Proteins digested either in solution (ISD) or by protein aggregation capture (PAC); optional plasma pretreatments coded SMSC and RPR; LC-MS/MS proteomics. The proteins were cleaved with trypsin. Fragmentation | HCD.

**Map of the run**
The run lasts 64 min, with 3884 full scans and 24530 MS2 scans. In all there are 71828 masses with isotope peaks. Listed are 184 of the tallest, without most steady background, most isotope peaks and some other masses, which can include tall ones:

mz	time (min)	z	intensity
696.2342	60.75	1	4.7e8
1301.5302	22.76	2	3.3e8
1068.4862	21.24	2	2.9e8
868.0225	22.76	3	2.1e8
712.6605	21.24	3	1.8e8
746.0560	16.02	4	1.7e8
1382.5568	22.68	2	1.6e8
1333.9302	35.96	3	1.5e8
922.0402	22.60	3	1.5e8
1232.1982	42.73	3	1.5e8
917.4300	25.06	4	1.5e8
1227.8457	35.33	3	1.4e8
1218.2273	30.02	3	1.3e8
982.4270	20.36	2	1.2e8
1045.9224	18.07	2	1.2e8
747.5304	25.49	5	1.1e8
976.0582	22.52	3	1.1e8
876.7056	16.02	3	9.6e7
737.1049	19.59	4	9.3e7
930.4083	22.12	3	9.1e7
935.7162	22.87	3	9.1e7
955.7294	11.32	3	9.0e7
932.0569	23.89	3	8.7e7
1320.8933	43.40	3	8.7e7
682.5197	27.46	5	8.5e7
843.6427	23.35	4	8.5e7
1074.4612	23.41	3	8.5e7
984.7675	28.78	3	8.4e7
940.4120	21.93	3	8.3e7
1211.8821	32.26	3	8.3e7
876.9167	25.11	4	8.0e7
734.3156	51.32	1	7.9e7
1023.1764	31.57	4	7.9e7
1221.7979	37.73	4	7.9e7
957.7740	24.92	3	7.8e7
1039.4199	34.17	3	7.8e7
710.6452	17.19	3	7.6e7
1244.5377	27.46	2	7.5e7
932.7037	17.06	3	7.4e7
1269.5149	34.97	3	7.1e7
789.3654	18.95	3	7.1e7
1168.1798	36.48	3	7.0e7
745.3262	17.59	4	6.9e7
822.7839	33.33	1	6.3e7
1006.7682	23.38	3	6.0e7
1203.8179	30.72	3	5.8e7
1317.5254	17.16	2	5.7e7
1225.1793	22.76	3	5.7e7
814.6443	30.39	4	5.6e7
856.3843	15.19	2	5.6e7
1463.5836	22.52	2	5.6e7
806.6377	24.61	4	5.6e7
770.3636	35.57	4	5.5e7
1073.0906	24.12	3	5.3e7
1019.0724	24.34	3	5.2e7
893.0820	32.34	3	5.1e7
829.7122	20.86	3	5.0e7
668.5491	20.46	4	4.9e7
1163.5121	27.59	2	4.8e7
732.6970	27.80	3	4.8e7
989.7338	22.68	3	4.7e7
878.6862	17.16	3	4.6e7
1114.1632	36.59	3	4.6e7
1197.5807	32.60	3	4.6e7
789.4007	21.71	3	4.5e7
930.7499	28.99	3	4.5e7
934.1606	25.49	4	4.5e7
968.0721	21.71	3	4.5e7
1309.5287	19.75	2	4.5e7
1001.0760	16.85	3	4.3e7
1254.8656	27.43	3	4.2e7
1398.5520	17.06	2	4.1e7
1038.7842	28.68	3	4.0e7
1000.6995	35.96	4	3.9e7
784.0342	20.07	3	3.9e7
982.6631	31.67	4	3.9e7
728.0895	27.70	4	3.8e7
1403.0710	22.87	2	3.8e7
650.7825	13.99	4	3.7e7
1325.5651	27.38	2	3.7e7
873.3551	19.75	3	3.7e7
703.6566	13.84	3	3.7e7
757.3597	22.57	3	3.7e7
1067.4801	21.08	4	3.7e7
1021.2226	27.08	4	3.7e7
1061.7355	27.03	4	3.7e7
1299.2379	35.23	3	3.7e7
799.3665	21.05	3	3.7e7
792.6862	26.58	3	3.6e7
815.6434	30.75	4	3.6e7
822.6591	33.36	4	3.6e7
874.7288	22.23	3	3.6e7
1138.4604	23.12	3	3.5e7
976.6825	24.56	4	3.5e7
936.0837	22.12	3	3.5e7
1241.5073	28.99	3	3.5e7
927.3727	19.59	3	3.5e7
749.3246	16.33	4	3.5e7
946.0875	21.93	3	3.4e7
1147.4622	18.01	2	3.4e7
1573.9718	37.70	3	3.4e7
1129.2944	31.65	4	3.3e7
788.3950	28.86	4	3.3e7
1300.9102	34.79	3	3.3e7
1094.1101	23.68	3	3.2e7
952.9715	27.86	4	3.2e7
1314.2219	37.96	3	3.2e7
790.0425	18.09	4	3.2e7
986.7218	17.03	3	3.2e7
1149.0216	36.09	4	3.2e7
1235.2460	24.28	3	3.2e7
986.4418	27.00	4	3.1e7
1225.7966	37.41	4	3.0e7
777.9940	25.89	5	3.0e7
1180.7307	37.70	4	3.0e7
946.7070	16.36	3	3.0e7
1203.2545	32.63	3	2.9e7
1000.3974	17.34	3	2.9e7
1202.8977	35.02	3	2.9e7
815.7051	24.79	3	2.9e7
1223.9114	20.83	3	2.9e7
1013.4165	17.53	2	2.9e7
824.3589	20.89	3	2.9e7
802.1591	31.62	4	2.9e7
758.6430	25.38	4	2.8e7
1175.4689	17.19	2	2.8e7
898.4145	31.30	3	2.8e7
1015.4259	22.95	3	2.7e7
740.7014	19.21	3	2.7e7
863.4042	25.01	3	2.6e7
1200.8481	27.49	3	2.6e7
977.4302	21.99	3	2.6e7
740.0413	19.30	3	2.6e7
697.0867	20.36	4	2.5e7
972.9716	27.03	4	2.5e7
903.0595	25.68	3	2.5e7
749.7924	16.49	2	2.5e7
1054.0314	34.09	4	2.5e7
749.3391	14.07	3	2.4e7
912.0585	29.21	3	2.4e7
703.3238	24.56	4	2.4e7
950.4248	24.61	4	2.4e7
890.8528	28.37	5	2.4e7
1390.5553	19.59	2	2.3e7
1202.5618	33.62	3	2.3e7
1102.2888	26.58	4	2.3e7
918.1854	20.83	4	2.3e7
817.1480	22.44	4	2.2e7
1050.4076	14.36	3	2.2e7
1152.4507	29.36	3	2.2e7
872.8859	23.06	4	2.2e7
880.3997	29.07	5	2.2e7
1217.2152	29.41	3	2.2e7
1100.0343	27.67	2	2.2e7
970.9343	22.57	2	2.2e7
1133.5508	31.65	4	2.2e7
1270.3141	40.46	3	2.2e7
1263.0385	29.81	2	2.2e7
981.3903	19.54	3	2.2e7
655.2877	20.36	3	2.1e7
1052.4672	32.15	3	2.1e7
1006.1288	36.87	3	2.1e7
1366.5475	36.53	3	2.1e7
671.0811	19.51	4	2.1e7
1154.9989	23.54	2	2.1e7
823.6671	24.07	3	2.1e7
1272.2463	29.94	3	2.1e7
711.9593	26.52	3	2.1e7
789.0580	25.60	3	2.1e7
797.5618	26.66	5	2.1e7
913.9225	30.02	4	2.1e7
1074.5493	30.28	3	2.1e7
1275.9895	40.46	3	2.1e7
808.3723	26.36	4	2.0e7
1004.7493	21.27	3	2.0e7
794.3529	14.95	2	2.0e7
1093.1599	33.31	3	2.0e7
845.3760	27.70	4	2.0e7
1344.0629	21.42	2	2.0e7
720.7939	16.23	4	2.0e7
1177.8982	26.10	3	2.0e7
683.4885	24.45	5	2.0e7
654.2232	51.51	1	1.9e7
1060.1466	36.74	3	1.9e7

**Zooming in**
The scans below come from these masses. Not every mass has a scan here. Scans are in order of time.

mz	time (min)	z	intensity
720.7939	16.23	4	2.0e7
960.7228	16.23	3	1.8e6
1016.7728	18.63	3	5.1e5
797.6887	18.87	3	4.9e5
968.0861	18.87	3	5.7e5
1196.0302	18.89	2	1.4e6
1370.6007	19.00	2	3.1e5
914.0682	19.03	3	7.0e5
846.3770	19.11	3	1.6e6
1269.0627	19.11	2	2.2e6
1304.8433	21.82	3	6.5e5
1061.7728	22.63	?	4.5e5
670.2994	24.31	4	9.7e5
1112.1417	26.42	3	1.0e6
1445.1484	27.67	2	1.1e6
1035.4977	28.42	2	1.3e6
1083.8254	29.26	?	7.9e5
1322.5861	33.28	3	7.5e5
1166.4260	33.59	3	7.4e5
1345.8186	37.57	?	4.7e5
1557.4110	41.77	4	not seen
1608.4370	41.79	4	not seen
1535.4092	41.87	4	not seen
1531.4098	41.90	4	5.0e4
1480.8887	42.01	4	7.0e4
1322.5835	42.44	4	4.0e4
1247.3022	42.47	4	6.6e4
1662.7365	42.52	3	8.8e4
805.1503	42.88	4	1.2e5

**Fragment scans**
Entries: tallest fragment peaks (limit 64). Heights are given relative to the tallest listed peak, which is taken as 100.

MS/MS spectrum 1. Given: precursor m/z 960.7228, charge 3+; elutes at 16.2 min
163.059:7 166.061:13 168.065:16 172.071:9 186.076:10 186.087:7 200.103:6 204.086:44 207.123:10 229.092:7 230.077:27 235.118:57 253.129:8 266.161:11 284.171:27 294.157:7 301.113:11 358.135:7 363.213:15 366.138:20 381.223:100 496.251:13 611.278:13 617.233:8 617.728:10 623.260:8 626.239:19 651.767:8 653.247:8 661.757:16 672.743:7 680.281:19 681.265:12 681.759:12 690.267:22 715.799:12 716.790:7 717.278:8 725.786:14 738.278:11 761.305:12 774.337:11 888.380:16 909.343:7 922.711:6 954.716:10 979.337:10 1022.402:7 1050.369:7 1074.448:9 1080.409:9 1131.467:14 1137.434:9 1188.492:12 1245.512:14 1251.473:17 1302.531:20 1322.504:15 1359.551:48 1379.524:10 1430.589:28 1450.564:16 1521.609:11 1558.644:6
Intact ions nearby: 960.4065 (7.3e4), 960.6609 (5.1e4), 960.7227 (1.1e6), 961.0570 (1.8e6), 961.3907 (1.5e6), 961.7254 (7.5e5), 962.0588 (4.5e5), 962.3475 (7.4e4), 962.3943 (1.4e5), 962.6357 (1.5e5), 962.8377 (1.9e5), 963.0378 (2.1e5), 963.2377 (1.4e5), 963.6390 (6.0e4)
Peak identities: internal GGG at 172.071, internal NA at 186.087, internal AGA at 200.103, internal PH-CO at 207.123, internal GGGG at 229.092, b2+ at 230.077, internal PH at 235.118, y2-H2O+ at 266.161, y2+ at 284.171, b3+ at 301.113, b4+ at 358.135, y3-H2O+ at 363.213, y3+ at 381.223, y4+ at 496.251, y5+ at 611.278, b16-H2O++ at 617.233, b16-NH3++ at 617.728, y12++ at 623.260, b16++ at 626.239, y13++ at 651.767, b17-NH3++ at 653.247, b17++ at 661.757, y14++ at 680.281, b18-H2O++ at 681.265, b18-NH3++ at 681.759, b18++ at 690.267, y15++ at 715.799, b19-NH3++ at 717.278, b19++ at 725.786, b7+ at 738.278, b20++ at 761.305, y6+ at 774.337, y7+ at 888.380, b10+ at 909.343, precursor-H2O+++ at 954.716, y9+ at 1074.448, b13+ at 1080.409, y10+ at 1131.467, b14+ at 1137.434, y11+ at 1188.492, y12+ at 1245.512, b16+ at 1251.473, y13+ at 1302.531, b17+ at 1322.504, y14+ at 1359.551, b18+ at 1379.524, y15+ at 1430.589, b19+ at 1450.564, b20+ at 1521.609, y17+ at 1558.644
Possible peptides:
  DNAGDQHGGGGGGGGGAGAAGGGGGGENYDDPHK (very high, 99%)

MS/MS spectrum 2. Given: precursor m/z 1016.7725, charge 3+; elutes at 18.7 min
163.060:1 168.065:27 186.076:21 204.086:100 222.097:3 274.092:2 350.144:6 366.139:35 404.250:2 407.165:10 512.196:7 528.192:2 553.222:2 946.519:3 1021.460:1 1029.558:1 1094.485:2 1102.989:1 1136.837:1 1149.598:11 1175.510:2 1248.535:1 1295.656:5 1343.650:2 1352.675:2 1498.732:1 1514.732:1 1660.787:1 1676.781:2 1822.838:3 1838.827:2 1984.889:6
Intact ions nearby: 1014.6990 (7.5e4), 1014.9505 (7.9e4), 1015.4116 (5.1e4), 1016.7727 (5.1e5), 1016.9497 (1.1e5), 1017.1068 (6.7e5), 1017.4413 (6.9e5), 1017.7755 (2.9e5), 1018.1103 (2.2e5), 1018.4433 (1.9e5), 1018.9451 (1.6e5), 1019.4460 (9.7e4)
Peak identities: none
Possible peptides: unidentified

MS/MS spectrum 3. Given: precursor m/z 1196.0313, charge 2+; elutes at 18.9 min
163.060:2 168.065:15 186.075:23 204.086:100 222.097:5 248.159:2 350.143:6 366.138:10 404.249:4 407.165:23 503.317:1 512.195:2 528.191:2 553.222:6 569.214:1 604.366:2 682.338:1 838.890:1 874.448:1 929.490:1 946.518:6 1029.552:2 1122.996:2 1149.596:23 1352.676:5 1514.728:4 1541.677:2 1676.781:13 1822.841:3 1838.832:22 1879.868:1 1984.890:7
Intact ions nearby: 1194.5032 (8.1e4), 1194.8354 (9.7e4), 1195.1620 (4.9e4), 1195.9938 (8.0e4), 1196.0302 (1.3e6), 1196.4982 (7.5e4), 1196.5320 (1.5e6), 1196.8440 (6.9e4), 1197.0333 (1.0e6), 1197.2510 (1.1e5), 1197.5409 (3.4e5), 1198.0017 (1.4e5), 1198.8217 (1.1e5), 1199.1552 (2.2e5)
Peak identities: HexNAc-2H2O at 168.065, HexNAc-H2O at 186.075, HexNAc at 204.086, y2+ at 248.159, HexHexNAc at 366.138, y4+ at 404.249, y5+ at 503.317, HexHexNAcFuc at 512.195, Hex2HexNAc at 528.191, y6+ at 604.366, b7-NH3+ at 682.338, Y4++ at 838.890, Y0+ at 946.518, Y1+ at 1149.596, Y2+ at 1352.676, Y3+ at 1514.728, Y4+ at 1676.781, Y5+ at 1838.832
Possible peptides:
  LN[Glycan:HexNAc4Hex3Fuc1]DTVGVTK (high, 90%)

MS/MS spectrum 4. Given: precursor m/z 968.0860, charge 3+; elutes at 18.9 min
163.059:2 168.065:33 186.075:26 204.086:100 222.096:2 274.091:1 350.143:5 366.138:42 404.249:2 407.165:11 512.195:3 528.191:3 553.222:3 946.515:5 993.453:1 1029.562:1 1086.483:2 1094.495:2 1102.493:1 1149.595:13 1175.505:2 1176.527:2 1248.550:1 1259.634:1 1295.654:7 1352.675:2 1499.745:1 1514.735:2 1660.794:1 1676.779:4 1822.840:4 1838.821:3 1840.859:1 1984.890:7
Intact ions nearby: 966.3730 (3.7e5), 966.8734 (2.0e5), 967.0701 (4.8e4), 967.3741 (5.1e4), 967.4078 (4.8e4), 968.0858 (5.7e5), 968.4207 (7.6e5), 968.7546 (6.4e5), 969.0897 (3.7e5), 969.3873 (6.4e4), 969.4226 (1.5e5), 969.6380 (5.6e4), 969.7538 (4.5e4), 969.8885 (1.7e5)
Peak identities: none
Possible peptides: unidentified

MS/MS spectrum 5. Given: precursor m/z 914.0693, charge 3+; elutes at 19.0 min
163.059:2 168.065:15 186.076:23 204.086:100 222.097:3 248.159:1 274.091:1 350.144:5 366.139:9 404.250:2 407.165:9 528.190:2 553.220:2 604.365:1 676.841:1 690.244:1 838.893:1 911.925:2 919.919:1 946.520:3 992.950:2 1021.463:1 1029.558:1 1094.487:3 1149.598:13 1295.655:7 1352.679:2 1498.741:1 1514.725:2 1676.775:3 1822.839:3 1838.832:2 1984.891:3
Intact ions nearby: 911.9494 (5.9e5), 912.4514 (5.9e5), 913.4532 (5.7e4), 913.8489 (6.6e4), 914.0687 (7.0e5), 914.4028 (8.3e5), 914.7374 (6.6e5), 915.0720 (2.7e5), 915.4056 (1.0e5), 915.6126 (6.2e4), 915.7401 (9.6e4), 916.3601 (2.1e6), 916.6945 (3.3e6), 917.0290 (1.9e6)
Peak identities: HexNAc-2H2O at 168.065, HexNAc-H2O at 186.076, HexNAc at 204.086, y2+ at 248.159, HexHexNAc at 366.139, y4+ at 404.250, Hex2HexNAc at 528.190, y6+ at 604.365, Y2++ at 676.841, Y4++ at 838.893, Y5++ at 919.919, Y0+ at 946.520, Y1+ at 1149.598, Y1+Fuc+ at 1295.655, Y2+ at 1352.679, Y2+Fuc+ at 1498.741, Y3+ at 1514.725, Y4+ at 1676.775, Y5+ at 1838.832
Possible peptides:
  LNDTVGVTK plus an N-glycan near 1794 Da; its composition is open (high, 90%)

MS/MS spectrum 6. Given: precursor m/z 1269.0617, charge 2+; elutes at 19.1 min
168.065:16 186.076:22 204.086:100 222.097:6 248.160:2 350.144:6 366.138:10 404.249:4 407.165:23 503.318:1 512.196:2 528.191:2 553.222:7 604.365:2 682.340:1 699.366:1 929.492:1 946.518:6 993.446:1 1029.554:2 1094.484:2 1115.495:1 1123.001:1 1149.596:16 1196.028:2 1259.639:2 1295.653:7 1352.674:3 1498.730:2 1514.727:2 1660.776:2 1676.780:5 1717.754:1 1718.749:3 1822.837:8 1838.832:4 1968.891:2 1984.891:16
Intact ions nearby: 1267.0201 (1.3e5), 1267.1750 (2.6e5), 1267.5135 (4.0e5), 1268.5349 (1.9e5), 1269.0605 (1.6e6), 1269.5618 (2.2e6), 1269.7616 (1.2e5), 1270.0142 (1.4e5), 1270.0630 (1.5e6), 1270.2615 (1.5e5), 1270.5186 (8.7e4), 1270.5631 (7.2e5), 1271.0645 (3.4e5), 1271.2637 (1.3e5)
Peak identities: HexNAc-2H2O at 168.065, HexNAc-H2O at 186.076, HexNAc at 204.086, y2+ at 248.160, HexHexNAc at 366.138, y4+ at 404.249, y5+ at 503.318, HexHexNAcFuc at 512.196, Hex2HexNAc at 528.191, y6+ at 604.365, b7-NH3+ at 682.340, b7+ at 699.366, Y0+ at 946.518, Y1+ at 1149.596, Y1+Fuc+ at 1295.653, Y2+ at 1352.674, Y2+Fuc+ at 1498.730, Y3+ at 1514.727, Y4+ at 1676.780, Y5+ at 1838.832
Possible peptides:
  LNDTVGVTK carrying about 1591 Da of N-glycan of unsettled composition (high, 90%)

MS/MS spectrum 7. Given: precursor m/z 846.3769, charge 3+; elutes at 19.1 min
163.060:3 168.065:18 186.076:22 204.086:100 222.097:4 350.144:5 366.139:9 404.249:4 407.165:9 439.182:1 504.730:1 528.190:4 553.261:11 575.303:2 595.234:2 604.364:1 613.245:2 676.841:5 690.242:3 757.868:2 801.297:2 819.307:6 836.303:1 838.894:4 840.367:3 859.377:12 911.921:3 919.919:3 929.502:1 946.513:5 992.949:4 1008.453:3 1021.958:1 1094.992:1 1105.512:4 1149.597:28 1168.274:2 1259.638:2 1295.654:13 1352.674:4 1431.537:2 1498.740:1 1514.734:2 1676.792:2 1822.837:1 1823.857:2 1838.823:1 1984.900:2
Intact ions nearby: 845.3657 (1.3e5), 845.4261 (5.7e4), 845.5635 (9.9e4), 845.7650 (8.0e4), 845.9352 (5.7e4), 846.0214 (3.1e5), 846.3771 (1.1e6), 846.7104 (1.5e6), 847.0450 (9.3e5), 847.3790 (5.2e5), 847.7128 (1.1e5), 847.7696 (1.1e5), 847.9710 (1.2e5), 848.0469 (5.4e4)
Peak identities: HexNAc-2H2O at 168.065, HexNAc-H2O at 186.076, HexNAc at 204.086, HexHexNAc at 366.139, y4+ at 404.249, Hex2HexNAc at 528.190, Y1++ at 575.303, y6+ at 604.364, Y2++ at 676.841, Y3++ at 757.868, Y4++ at 838.894, Y5++ at 919.919, Y0+ at 946.513, Y1+ at 1149.597, Y1+Fuc+ at 1295.654, Y2+ at 1352.674, Y2+Fuc+ at 1498.740, Y3+ at 1514.734, Y4+ at 1676.792, Y5+ at 1838.823
Possible peptides:
  LNDTVGVTK plus an N-glycan near 1591 Da; its composition is open (high, 90%)

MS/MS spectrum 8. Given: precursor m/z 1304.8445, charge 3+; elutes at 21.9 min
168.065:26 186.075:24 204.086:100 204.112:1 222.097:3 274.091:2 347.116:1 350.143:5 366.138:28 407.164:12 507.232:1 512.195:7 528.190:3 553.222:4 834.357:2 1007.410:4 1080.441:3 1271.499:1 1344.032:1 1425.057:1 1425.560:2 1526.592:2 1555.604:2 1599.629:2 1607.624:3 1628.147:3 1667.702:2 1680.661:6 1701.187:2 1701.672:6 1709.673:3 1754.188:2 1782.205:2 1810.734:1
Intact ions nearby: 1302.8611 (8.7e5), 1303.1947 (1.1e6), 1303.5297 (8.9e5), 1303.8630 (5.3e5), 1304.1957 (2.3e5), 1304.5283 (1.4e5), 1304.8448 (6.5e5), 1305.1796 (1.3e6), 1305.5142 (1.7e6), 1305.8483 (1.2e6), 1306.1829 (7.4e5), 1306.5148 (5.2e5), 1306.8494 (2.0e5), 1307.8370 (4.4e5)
Peak identities: none
Possible peptides: none found

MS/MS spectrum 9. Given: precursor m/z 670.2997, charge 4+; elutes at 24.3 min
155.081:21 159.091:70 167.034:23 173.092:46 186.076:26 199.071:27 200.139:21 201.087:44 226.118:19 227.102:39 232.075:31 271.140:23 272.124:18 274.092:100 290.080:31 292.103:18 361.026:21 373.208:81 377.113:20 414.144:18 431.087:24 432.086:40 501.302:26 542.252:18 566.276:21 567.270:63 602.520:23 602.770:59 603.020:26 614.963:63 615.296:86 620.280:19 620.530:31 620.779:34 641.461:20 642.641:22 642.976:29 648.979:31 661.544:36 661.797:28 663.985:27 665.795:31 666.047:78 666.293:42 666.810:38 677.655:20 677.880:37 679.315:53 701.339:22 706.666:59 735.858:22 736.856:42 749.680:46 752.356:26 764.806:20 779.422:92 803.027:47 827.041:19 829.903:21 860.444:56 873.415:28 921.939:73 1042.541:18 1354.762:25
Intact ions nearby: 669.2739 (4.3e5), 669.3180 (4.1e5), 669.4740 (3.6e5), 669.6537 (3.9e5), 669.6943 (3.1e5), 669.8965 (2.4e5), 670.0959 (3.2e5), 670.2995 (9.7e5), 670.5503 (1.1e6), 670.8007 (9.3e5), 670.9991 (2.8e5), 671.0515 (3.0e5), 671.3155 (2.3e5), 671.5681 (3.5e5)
Peak identities: Imm-W at 159.091, a2+ at 173.092, b2+ at 201.087, b3+ at 272.124, y3+ at 373.208, internal C[Carbamidomethyl]ES at 377.113, b4-H2O+ at 414.144, y4+ at 501.302, y21++++ at 602.520, y21++++ isotope at 602.770, y21++++ 2nd isotope at 603.020, y16+++ at 614.963, y16+++ isotope at 615.296, y22++++ at 620.280, y22++++ isotope at 620.530, y22++++ 2nd isotope at 620.779, precursor-H2O++++ at 665.795, precursor-NH3++++ at 666.047, precursor-NH3++++ isotope at 666.293, y18+++ at 677.655, y12++ at 701.339, y19+++ at 706.666, y13++ at 736.856, y20+++ at 749.680, y21+++ at 803.027, y14++ at 829.903, y15++ at 873.415, y16++ at 921.939
Possible peptides:
  EAAC[Carbamidomethyl]ESSTPSWASDHNYNAVKPEK (very high, 99%)

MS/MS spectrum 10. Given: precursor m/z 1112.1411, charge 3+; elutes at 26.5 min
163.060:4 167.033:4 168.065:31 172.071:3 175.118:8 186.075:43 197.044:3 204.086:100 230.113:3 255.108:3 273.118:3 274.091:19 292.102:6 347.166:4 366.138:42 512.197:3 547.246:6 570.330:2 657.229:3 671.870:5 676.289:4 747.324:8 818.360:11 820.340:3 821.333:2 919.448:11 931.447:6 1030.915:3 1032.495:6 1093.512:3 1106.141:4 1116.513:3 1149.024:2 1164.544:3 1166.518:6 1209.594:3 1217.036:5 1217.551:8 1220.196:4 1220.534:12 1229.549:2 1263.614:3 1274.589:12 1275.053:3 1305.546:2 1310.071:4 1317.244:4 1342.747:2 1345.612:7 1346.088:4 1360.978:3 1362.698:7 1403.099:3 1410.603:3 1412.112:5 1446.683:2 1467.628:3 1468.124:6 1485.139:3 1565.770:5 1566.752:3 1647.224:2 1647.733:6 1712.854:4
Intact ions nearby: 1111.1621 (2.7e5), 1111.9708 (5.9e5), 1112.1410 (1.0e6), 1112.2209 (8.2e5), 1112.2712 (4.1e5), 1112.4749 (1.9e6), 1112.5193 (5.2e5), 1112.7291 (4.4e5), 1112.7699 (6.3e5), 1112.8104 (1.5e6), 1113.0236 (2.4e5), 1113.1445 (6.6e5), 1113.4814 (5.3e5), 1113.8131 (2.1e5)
Peak identities: b2+ at 172.071, y1+ at 175.118, internal TAG at 230.113, b3-H2O+ at 255.108, b3+ at 273.118, y3+ at 347.166, y5+ at 547.246, y6+ at 676.289, y7+ at 747.324, y8+ at 818.360, y9+ at 931.447, b19++ at 1030.915, y10+ at 1032.495, precursor-H2O+++ at 1106.141, y23++ at 1217.036, y13+ at 1274.589, y25++ at 1310.071, y27++ at 1403.099, y15+ at 1446.683, y28++ at 1467.628, y28++ isotope at 1468.124
Possible peptides:
  GNTQEDAADGEQREEEETAGGQTLAAEAEGDR (very high, 99%)

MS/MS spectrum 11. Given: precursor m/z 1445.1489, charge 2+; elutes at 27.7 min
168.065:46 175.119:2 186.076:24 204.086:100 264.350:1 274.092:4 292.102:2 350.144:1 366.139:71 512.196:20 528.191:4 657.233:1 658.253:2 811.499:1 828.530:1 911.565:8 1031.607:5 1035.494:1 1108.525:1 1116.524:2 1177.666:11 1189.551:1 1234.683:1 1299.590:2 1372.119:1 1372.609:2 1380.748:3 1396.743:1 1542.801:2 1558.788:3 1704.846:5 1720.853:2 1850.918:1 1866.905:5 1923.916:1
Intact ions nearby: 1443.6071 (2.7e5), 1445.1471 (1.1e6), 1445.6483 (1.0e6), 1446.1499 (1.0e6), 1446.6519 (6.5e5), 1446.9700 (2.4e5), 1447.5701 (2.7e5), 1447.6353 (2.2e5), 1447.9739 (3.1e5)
Peak identities: none
Possible peptides: no peptide assigned

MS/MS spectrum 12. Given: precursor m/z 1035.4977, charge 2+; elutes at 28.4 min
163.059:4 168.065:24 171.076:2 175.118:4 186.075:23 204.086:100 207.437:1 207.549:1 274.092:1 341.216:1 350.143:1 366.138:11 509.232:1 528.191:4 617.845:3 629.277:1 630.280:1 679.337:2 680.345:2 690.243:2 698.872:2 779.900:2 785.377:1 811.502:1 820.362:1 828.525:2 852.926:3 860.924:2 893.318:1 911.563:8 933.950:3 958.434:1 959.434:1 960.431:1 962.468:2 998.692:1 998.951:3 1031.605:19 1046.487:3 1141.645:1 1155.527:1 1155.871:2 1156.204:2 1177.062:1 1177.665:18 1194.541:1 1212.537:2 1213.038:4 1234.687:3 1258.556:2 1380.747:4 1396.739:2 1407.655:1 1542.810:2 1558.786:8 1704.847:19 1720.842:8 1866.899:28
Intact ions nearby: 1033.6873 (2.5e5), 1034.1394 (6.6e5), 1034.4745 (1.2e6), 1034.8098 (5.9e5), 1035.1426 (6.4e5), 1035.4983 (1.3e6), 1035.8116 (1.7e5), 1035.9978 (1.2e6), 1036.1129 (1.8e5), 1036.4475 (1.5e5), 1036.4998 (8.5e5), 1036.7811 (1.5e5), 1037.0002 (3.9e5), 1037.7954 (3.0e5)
Peak identities: HexNAc-2H2O at 168.065, y1+ at 175.118, HexNAc-H2O at 186.075, HexNAc at 204.086, b3+ at 341.216, HexHexNAc at 366.138, Hex2HexNAc at 528.191, Y2++ at 617.845, Y3++ at 698.872, Y4++ at 779.900, Y0+ at 828.525, Y5++ at 860.924, Y1+ at 1031.605, Y1+Fuc+ at 1177.665, Y2+ at 1234.687, Y2+Fuc+ at 1380.747, Y3+ at 1396.739, Y4+ at 1558.786, Y5+ at 1720.842
Possible peptides:
  LLN[Glycan:HexNAc3Hex3Fuc1]LTVR (high, 90%)

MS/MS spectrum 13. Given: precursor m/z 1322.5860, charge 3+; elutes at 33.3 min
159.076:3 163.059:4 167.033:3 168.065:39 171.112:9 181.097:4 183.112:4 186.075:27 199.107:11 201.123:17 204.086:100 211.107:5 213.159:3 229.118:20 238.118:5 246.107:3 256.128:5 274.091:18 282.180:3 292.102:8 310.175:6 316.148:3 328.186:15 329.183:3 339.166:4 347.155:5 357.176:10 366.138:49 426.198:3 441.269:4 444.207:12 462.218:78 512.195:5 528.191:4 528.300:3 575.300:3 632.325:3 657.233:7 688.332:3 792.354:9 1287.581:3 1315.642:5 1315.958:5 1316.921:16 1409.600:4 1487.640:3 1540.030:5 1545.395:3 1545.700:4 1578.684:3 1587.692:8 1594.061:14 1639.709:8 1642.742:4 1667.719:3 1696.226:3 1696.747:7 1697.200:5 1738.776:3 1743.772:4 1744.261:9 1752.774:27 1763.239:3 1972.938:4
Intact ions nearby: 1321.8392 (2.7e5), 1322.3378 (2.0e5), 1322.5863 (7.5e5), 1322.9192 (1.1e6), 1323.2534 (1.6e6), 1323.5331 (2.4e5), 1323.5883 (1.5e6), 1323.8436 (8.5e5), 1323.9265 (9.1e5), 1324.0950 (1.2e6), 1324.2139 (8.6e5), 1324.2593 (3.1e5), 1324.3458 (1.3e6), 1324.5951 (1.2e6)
Peak identities: internal TG at 159.076, internal GL at 171.112, internal PT-H2O at 181.097, internal PT at 199.107, a2+ at 201.123, b2-H2O+ at 211.107, internal VL at 213.159, b2+ at 229.118, internal PTG-H2O at 238.118, y3-H2O+ at 246.107, internal PTG at 256.128, b3-H2O+ at 310.175, internal DTV at 316.148, b3+ at 328.186, y4-H2O+ at 347.155, internal PTGT at 357.176, b4+ at 441.269, y5-H2O+ at 444.207, y5+ at 462.218, b5+ at 528.300, y6+ at 575.300, y7+ at 632.325, b6+ at 688.332, y8+ at 792.354, b26++ at 1487.640, b28-H2O++ at 1578.684, b28++ at 1587.692, y30++ at 1639.709, b29++ at 1667.719, b30++ at 1696.226, b31-H2O++ at 1743.772, b31-NH3++ at 1744.261, b31++ at 1752.774, y32++ at 1763.239
Possible peptides:
  EVVLSC[Carbamidomethyl]PNGGSLTHTYTHIESC[Carbamidomethyl]QC[Carbamidomethyl]QDTVC[Carbamidomethyl]GLPTGTS (high, 90%)

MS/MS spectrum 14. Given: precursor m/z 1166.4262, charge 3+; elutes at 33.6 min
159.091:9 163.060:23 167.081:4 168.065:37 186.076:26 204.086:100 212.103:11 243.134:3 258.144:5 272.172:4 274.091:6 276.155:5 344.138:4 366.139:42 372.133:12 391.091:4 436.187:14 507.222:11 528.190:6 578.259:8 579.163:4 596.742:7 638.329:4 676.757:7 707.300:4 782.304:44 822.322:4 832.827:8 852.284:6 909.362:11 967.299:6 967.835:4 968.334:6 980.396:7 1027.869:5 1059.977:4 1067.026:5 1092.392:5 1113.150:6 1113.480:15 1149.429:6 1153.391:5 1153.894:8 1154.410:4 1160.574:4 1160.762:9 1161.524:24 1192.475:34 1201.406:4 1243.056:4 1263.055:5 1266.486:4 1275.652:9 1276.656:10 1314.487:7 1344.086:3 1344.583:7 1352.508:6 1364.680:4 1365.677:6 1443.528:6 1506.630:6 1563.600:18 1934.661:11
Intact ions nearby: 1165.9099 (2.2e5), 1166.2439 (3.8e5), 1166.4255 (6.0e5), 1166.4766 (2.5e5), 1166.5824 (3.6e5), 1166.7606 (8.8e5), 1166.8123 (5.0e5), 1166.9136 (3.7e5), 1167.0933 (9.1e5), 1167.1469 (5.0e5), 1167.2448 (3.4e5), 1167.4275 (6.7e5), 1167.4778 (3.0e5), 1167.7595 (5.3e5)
Peak identities: y2-H2O+ at 258.144, y2+ at 276.155, internal PNC[Carbamidomethyl] at 372.133, internal C[Carbamidomethyl]DD at 391.091, y3+ at 436.187, y4+ at 507.222, y5+ at 578.259, b5+ at 579.163, y11++ at 596.742, y12++ at 676.757, y6+ at 707.300, y14++ at 782.304, y7+ at 822.322, y15++ at 832.827, b7+ at 852.284, y8+ at 909.362, b8+ at 967.299, y9+ at 980.396, y18++ at 1027.869, y19++ at 1092.392, y11+ at 1192.475, b10+ at 1201.406, b11+ at 1314.487, y12+ at 1352.508, b12+ at 1443.528, y14+ at 1563.600, b16+ at 1934.661
Possible peptides:
  C[Carbamidomethyl]SNGC[Carbamidomethyl]C[Carbamidomethyl]IDSFLEC[Carbamidomethyl]DDTPNC[Carbamidomethyl]PDASDEAAC[Carbamidomethyl]EK (very high, 99%)

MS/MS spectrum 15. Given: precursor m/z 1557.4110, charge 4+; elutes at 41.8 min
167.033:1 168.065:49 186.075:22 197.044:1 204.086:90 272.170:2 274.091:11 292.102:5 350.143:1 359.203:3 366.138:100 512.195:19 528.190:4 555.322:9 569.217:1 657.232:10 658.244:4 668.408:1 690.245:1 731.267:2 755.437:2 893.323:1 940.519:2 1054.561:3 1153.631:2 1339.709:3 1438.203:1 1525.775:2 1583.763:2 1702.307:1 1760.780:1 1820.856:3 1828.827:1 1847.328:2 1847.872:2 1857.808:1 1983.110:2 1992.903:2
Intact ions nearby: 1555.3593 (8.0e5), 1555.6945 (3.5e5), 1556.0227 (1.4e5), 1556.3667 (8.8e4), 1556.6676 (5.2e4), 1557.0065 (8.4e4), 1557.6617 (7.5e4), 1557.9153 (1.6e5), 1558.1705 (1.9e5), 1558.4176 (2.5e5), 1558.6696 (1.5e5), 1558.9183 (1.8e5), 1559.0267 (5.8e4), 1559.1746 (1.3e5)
Peak identities: none
Possible peptides: unassigned

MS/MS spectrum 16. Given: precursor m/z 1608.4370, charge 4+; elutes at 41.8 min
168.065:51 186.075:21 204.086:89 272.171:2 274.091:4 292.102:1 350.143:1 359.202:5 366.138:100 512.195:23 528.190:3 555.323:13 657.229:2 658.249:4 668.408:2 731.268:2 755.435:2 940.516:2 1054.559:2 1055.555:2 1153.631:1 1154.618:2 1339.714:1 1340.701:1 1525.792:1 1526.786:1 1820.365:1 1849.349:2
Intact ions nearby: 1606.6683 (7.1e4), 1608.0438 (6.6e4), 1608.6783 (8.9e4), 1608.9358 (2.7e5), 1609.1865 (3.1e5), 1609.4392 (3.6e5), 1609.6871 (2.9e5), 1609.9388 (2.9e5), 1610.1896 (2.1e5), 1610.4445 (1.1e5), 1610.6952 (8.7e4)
Peak identities: none
Possible peptides: unidentified

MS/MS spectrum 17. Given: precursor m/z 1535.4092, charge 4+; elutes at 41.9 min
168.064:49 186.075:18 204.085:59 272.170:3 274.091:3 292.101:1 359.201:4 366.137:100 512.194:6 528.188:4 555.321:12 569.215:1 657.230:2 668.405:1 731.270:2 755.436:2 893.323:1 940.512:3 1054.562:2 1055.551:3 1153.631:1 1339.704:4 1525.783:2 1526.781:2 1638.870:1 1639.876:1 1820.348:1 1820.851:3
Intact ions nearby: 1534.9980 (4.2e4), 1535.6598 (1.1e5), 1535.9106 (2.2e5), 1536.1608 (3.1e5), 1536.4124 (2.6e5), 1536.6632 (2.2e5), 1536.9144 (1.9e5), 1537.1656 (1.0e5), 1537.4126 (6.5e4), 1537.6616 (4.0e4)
Peak identities: none
Possible peptides: no reliable match

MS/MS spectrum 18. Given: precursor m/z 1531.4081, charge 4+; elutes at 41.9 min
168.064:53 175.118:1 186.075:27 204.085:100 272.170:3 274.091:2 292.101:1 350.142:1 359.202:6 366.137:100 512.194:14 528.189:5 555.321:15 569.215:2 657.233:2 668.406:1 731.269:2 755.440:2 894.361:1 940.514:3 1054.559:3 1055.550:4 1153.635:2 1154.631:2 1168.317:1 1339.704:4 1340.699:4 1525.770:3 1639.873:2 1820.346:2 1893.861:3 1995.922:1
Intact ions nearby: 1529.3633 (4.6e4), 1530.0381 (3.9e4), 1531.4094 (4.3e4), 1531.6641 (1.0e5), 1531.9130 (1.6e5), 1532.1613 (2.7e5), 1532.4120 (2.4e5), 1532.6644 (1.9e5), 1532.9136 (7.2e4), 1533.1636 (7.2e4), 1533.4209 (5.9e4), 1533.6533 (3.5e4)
Peak identities: none
Possible peptides: no reliable match

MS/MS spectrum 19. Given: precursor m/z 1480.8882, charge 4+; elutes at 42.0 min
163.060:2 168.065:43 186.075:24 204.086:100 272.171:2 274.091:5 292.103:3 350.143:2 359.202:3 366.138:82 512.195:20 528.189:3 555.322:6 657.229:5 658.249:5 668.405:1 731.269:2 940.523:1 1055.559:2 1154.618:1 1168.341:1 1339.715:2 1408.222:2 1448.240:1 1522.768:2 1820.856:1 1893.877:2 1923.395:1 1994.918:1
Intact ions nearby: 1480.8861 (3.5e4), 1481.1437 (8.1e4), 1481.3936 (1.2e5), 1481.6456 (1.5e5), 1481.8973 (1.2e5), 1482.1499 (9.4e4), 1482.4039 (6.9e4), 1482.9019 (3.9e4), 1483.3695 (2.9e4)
Peak identities: none
Possible peptides: no reliable match

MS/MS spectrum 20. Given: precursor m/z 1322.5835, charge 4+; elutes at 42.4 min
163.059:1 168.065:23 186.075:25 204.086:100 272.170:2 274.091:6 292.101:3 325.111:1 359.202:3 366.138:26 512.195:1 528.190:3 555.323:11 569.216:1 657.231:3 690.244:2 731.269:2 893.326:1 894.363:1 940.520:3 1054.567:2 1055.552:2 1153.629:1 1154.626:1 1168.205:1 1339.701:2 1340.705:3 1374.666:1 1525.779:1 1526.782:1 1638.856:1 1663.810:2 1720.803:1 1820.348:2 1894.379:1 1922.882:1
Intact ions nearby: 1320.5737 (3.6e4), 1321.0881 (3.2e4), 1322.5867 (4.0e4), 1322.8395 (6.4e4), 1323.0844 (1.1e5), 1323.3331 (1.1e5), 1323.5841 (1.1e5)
Peak identities: none
Possible peptides: no confident match

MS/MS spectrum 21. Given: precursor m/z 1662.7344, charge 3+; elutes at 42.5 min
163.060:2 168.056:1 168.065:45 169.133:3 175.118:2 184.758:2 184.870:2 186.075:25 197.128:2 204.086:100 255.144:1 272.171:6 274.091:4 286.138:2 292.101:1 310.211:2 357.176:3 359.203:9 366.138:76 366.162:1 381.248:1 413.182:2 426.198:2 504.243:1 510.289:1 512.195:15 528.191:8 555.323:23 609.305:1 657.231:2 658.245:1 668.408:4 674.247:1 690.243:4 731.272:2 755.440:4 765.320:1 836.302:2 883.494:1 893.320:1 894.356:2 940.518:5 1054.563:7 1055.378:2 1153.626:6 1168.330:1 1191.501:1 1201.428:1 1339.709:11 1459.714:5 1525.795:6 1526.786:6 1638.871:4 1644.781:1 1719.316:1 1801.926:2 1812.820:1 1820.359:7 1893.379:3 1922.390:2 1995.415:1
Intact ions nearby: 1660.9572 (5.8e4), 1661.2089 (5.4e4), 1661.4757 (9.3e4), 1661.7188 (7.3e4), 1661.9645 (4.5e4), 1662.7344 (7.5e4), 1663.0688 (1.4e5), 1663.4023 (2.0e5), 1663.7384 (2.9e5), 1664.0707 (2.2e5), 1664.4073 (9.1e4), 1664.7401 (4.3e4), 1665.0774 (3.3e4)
Peak identities: HexNAc-2H2O at 168.065, internal PV-CO at 169.133, y1+ at 175.118, HexNAc-H2O at 186.075, internal PV at 197.128, HexNAc at 204.086, y2-NH3+ at 255.144, y2+ at 272.171, b3+ at 286.138, internal LPV at 310.211, b4+ at 357.176, y3+ at 359.203, HexHexNAc at 366.138, internal TTY at 366.162, internal PEAQ at 426.198, b5+ at 504.243, HexHexNAcFuc at 512.195, Hex2HexNAc at 528.191, y5+ at 555.323, y6+ at 668.408, y7+ at 755.440, b7+ at 765.320, y8+ at 883.494, b8+ at 894.356, y9+ at 940.518, y10+ at 1054.563, y11+ at 1153.626, b11+ at 1191.501, y12+ at 1339.709, y13+ at 1525.795, y13+ isotope at 1526.786, y14+ at 1638.871, y15+ at 1801.926, Y1++ at 1820.359, Y1+Fuc++ at 1893.379
Possible peptides:
  DAVAFTC[Carbamidomethyl]EPEAQNTTYLWWVNGQSLPVSPR carrying about 1550 Da of N-glycan of unsettled composition (high, 90%)

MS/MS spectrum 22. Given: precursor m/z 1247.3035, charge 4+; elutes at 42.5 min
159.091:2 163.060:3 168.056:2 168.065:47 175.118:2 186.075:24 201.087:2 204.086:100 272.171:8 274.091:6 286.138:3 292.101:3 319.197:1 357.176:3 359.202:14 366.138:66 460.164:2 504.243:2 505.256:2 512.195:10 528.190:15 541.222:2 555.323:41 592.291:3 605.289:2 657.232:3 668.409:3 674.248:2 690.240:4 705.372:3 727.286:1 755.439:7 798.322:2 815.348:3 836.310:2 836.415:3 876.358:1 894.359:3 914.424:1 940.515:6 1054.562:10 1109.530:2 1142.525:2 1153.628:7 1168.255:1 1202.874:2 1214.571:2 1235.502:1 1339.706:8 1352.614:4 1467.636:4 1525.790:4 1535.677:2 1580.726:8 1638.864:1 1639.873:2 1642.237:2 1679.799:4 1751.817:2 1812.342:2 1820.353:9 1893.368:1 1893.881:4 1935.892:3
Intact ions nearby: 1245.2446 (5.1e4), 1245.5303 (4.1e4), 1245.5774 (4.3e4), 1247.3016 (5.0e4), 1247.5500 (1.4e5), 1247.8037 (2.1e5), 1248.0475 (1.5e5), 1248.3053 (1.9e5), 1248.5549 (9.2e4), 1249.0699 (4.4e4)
Peak identities: Imm-W at 159.091, HexNAc-2H2O at 168.065, y1+ at 175.118, HexNAc-H2O at 186.075, internal EA at 201.087, HexNAc at 204.086, y2+ at 272.171, b3+ at 286.138, b4+ at 357.176, y3+ at 359.202, HexHexNAc at 366.138, b5+ at 504.243, HexHexNAcFuc at 512.195, Hex2HexNAc at 528.190, y5+ at 555.323, b6+ at 605.289, y6+ at 668.409, y7+ at 755.439, b8-H2O+ at 876.358, b8+ at 894.359, y9+ at 940.515, y10+ at 1054.562, y11+ at 1153.628, y12+ at 1339.706, y13+ at 1525.790, y14+ at 1638.864, y14+ isotope at 1639.873, Y1++ at 1820.353, Y1+Fuc++ at 1893.368, Y1+Fuc++ isotope at 1893.881
Possible peptides:
  DAVAFTC[Carbamidomethyl]EPEAQNTTYLWWVNGQSLPVSPR carrying about 1550 Da of N-glycan of unsettled composition (high, 90%)

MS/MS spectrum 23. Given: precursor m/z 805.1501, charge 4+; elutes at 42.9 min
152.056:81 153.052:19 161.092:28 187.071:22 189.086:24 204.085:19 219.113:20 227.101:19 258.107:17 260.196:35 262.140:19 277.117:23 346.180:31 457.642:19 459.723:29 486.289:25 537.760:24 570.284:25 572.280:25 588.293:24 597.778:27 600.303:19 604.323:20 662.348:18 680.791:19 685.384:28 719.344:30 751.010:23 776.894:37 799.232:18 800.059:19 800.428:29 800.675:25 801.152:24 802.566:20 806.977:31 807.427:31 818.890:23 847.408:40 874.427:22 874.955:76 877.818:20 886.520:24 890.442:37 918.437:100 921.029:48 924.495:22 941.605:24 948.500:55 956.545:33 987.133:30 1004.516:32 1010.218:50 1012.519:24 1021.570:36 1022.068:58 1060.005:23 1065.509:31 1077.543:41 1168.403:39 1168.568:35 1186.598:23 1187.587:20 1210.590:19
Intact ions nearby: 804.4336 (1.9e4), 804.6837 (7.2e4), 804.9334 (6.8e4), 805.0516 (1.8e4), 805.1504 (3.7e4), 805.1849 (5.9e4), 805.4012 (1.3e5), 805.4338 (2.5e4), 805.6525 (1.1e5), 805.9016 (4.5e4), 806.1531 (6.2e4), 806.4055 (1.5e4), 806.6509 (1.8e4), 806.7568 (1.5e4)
Peak identities: b2+ at 187.071, y2+ at 260.196, b9++ at 459.723, y4+ at 486.289, b6+ at 572.280, b11++ at 597.778, b7+ at 719.344, y7+ at 807.427, b8+ at 847.408, y16++ at 874.955, a9+ at 890.442, b9+ at 918.437, y18++ at 1012.519, b10+ at 1065.509
Possible peptides:
  DARAGTFQAFEQFGQQLLAHGHYASPEIK (high, 90%)

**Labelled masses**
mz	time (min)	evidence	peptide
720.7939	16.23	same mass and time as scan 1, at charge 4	DNAGDQHGGGGGGGGGAGAAGGGGGGENYDDPHK
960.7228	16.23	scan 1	DNAGDQHGGGGGGGGGAGAAGGGGGGENYDDPHK
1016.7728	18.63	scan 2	unknown
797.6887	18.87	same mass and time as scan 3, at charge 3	LN[Glycan:HexNAc4Hex3Fuc1]DTVGVTK
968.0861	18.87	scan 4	unknown
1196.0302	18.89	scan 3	LN[Glycan:HexNAc4Hex3Fuc1]DTVGVTK
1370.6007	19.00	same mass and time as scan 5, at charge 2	LNDTVGVTK, glycosylated (about 1794 Da of glycan, composition uncertain)
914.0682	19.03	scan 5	LNDTVGVTK, glycosylated (about 1794 Da of glycan, composition uncertain)
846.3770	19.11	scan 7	LNDTVGVTK, glycosylated (about 1591 Da of glycan, composition uncertain)
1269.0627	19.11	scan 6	LNDTVGVTK plus an N-glycan near 1591 Da; its composition is open
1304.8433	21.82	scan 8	unknown
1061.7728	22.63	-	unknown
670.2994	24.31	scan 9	EAAC[Carbamidomethyl]ESSTPSWASDHNYNAVKPEK
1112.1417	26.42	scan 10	GNTQEDAADGEQREEEETAGGQTLAAEAEGDR
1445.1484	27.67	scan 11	unknown
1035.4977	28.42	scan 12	LLN[Glycan:HexNAc3Hex3Fuc1]LTVR
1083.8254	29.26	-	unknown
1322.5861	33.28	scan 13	EVVLSC[Carbamidomethyl]PNGGSLTHTYTHIESC[Carbamidomethyl]QC[Carbamidomethyl]QDTVC[Carbamidomethyl]GLPTGTS
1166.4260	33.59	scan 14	C[Carbamidomethyl]SNGC[Carbamidomethyl]C[Carbamidomethyl]IDSFLEC[Carbamidomethyl]DDTPNC[Carbamidomethyl]PDASDEAAC[Carbamidomethyl]EK
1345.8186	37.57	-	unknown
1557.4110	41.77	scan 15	unknown
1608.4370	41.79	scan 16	unknown
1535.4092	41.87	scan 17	unknown
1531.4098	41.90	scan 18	unknown
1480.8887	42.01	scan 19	unknown
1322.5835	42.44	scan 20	unknown
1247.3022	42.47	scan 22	DAVAFTC[Carbamidomethyl]EPEAQNTTYLWWVNGQSLPVSPR plus an N-glycan near 1550 Da; its composition is open
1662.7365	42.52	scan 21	DAVAFTC[Carbamidomethyl]EPEAQNTTYLWWVNGQSLPVSPR plus an N-glycan near 1550 Da; its composition is open
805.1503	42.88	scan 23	DARAGTFQAFEQFGQQLLAHGHYASPEIK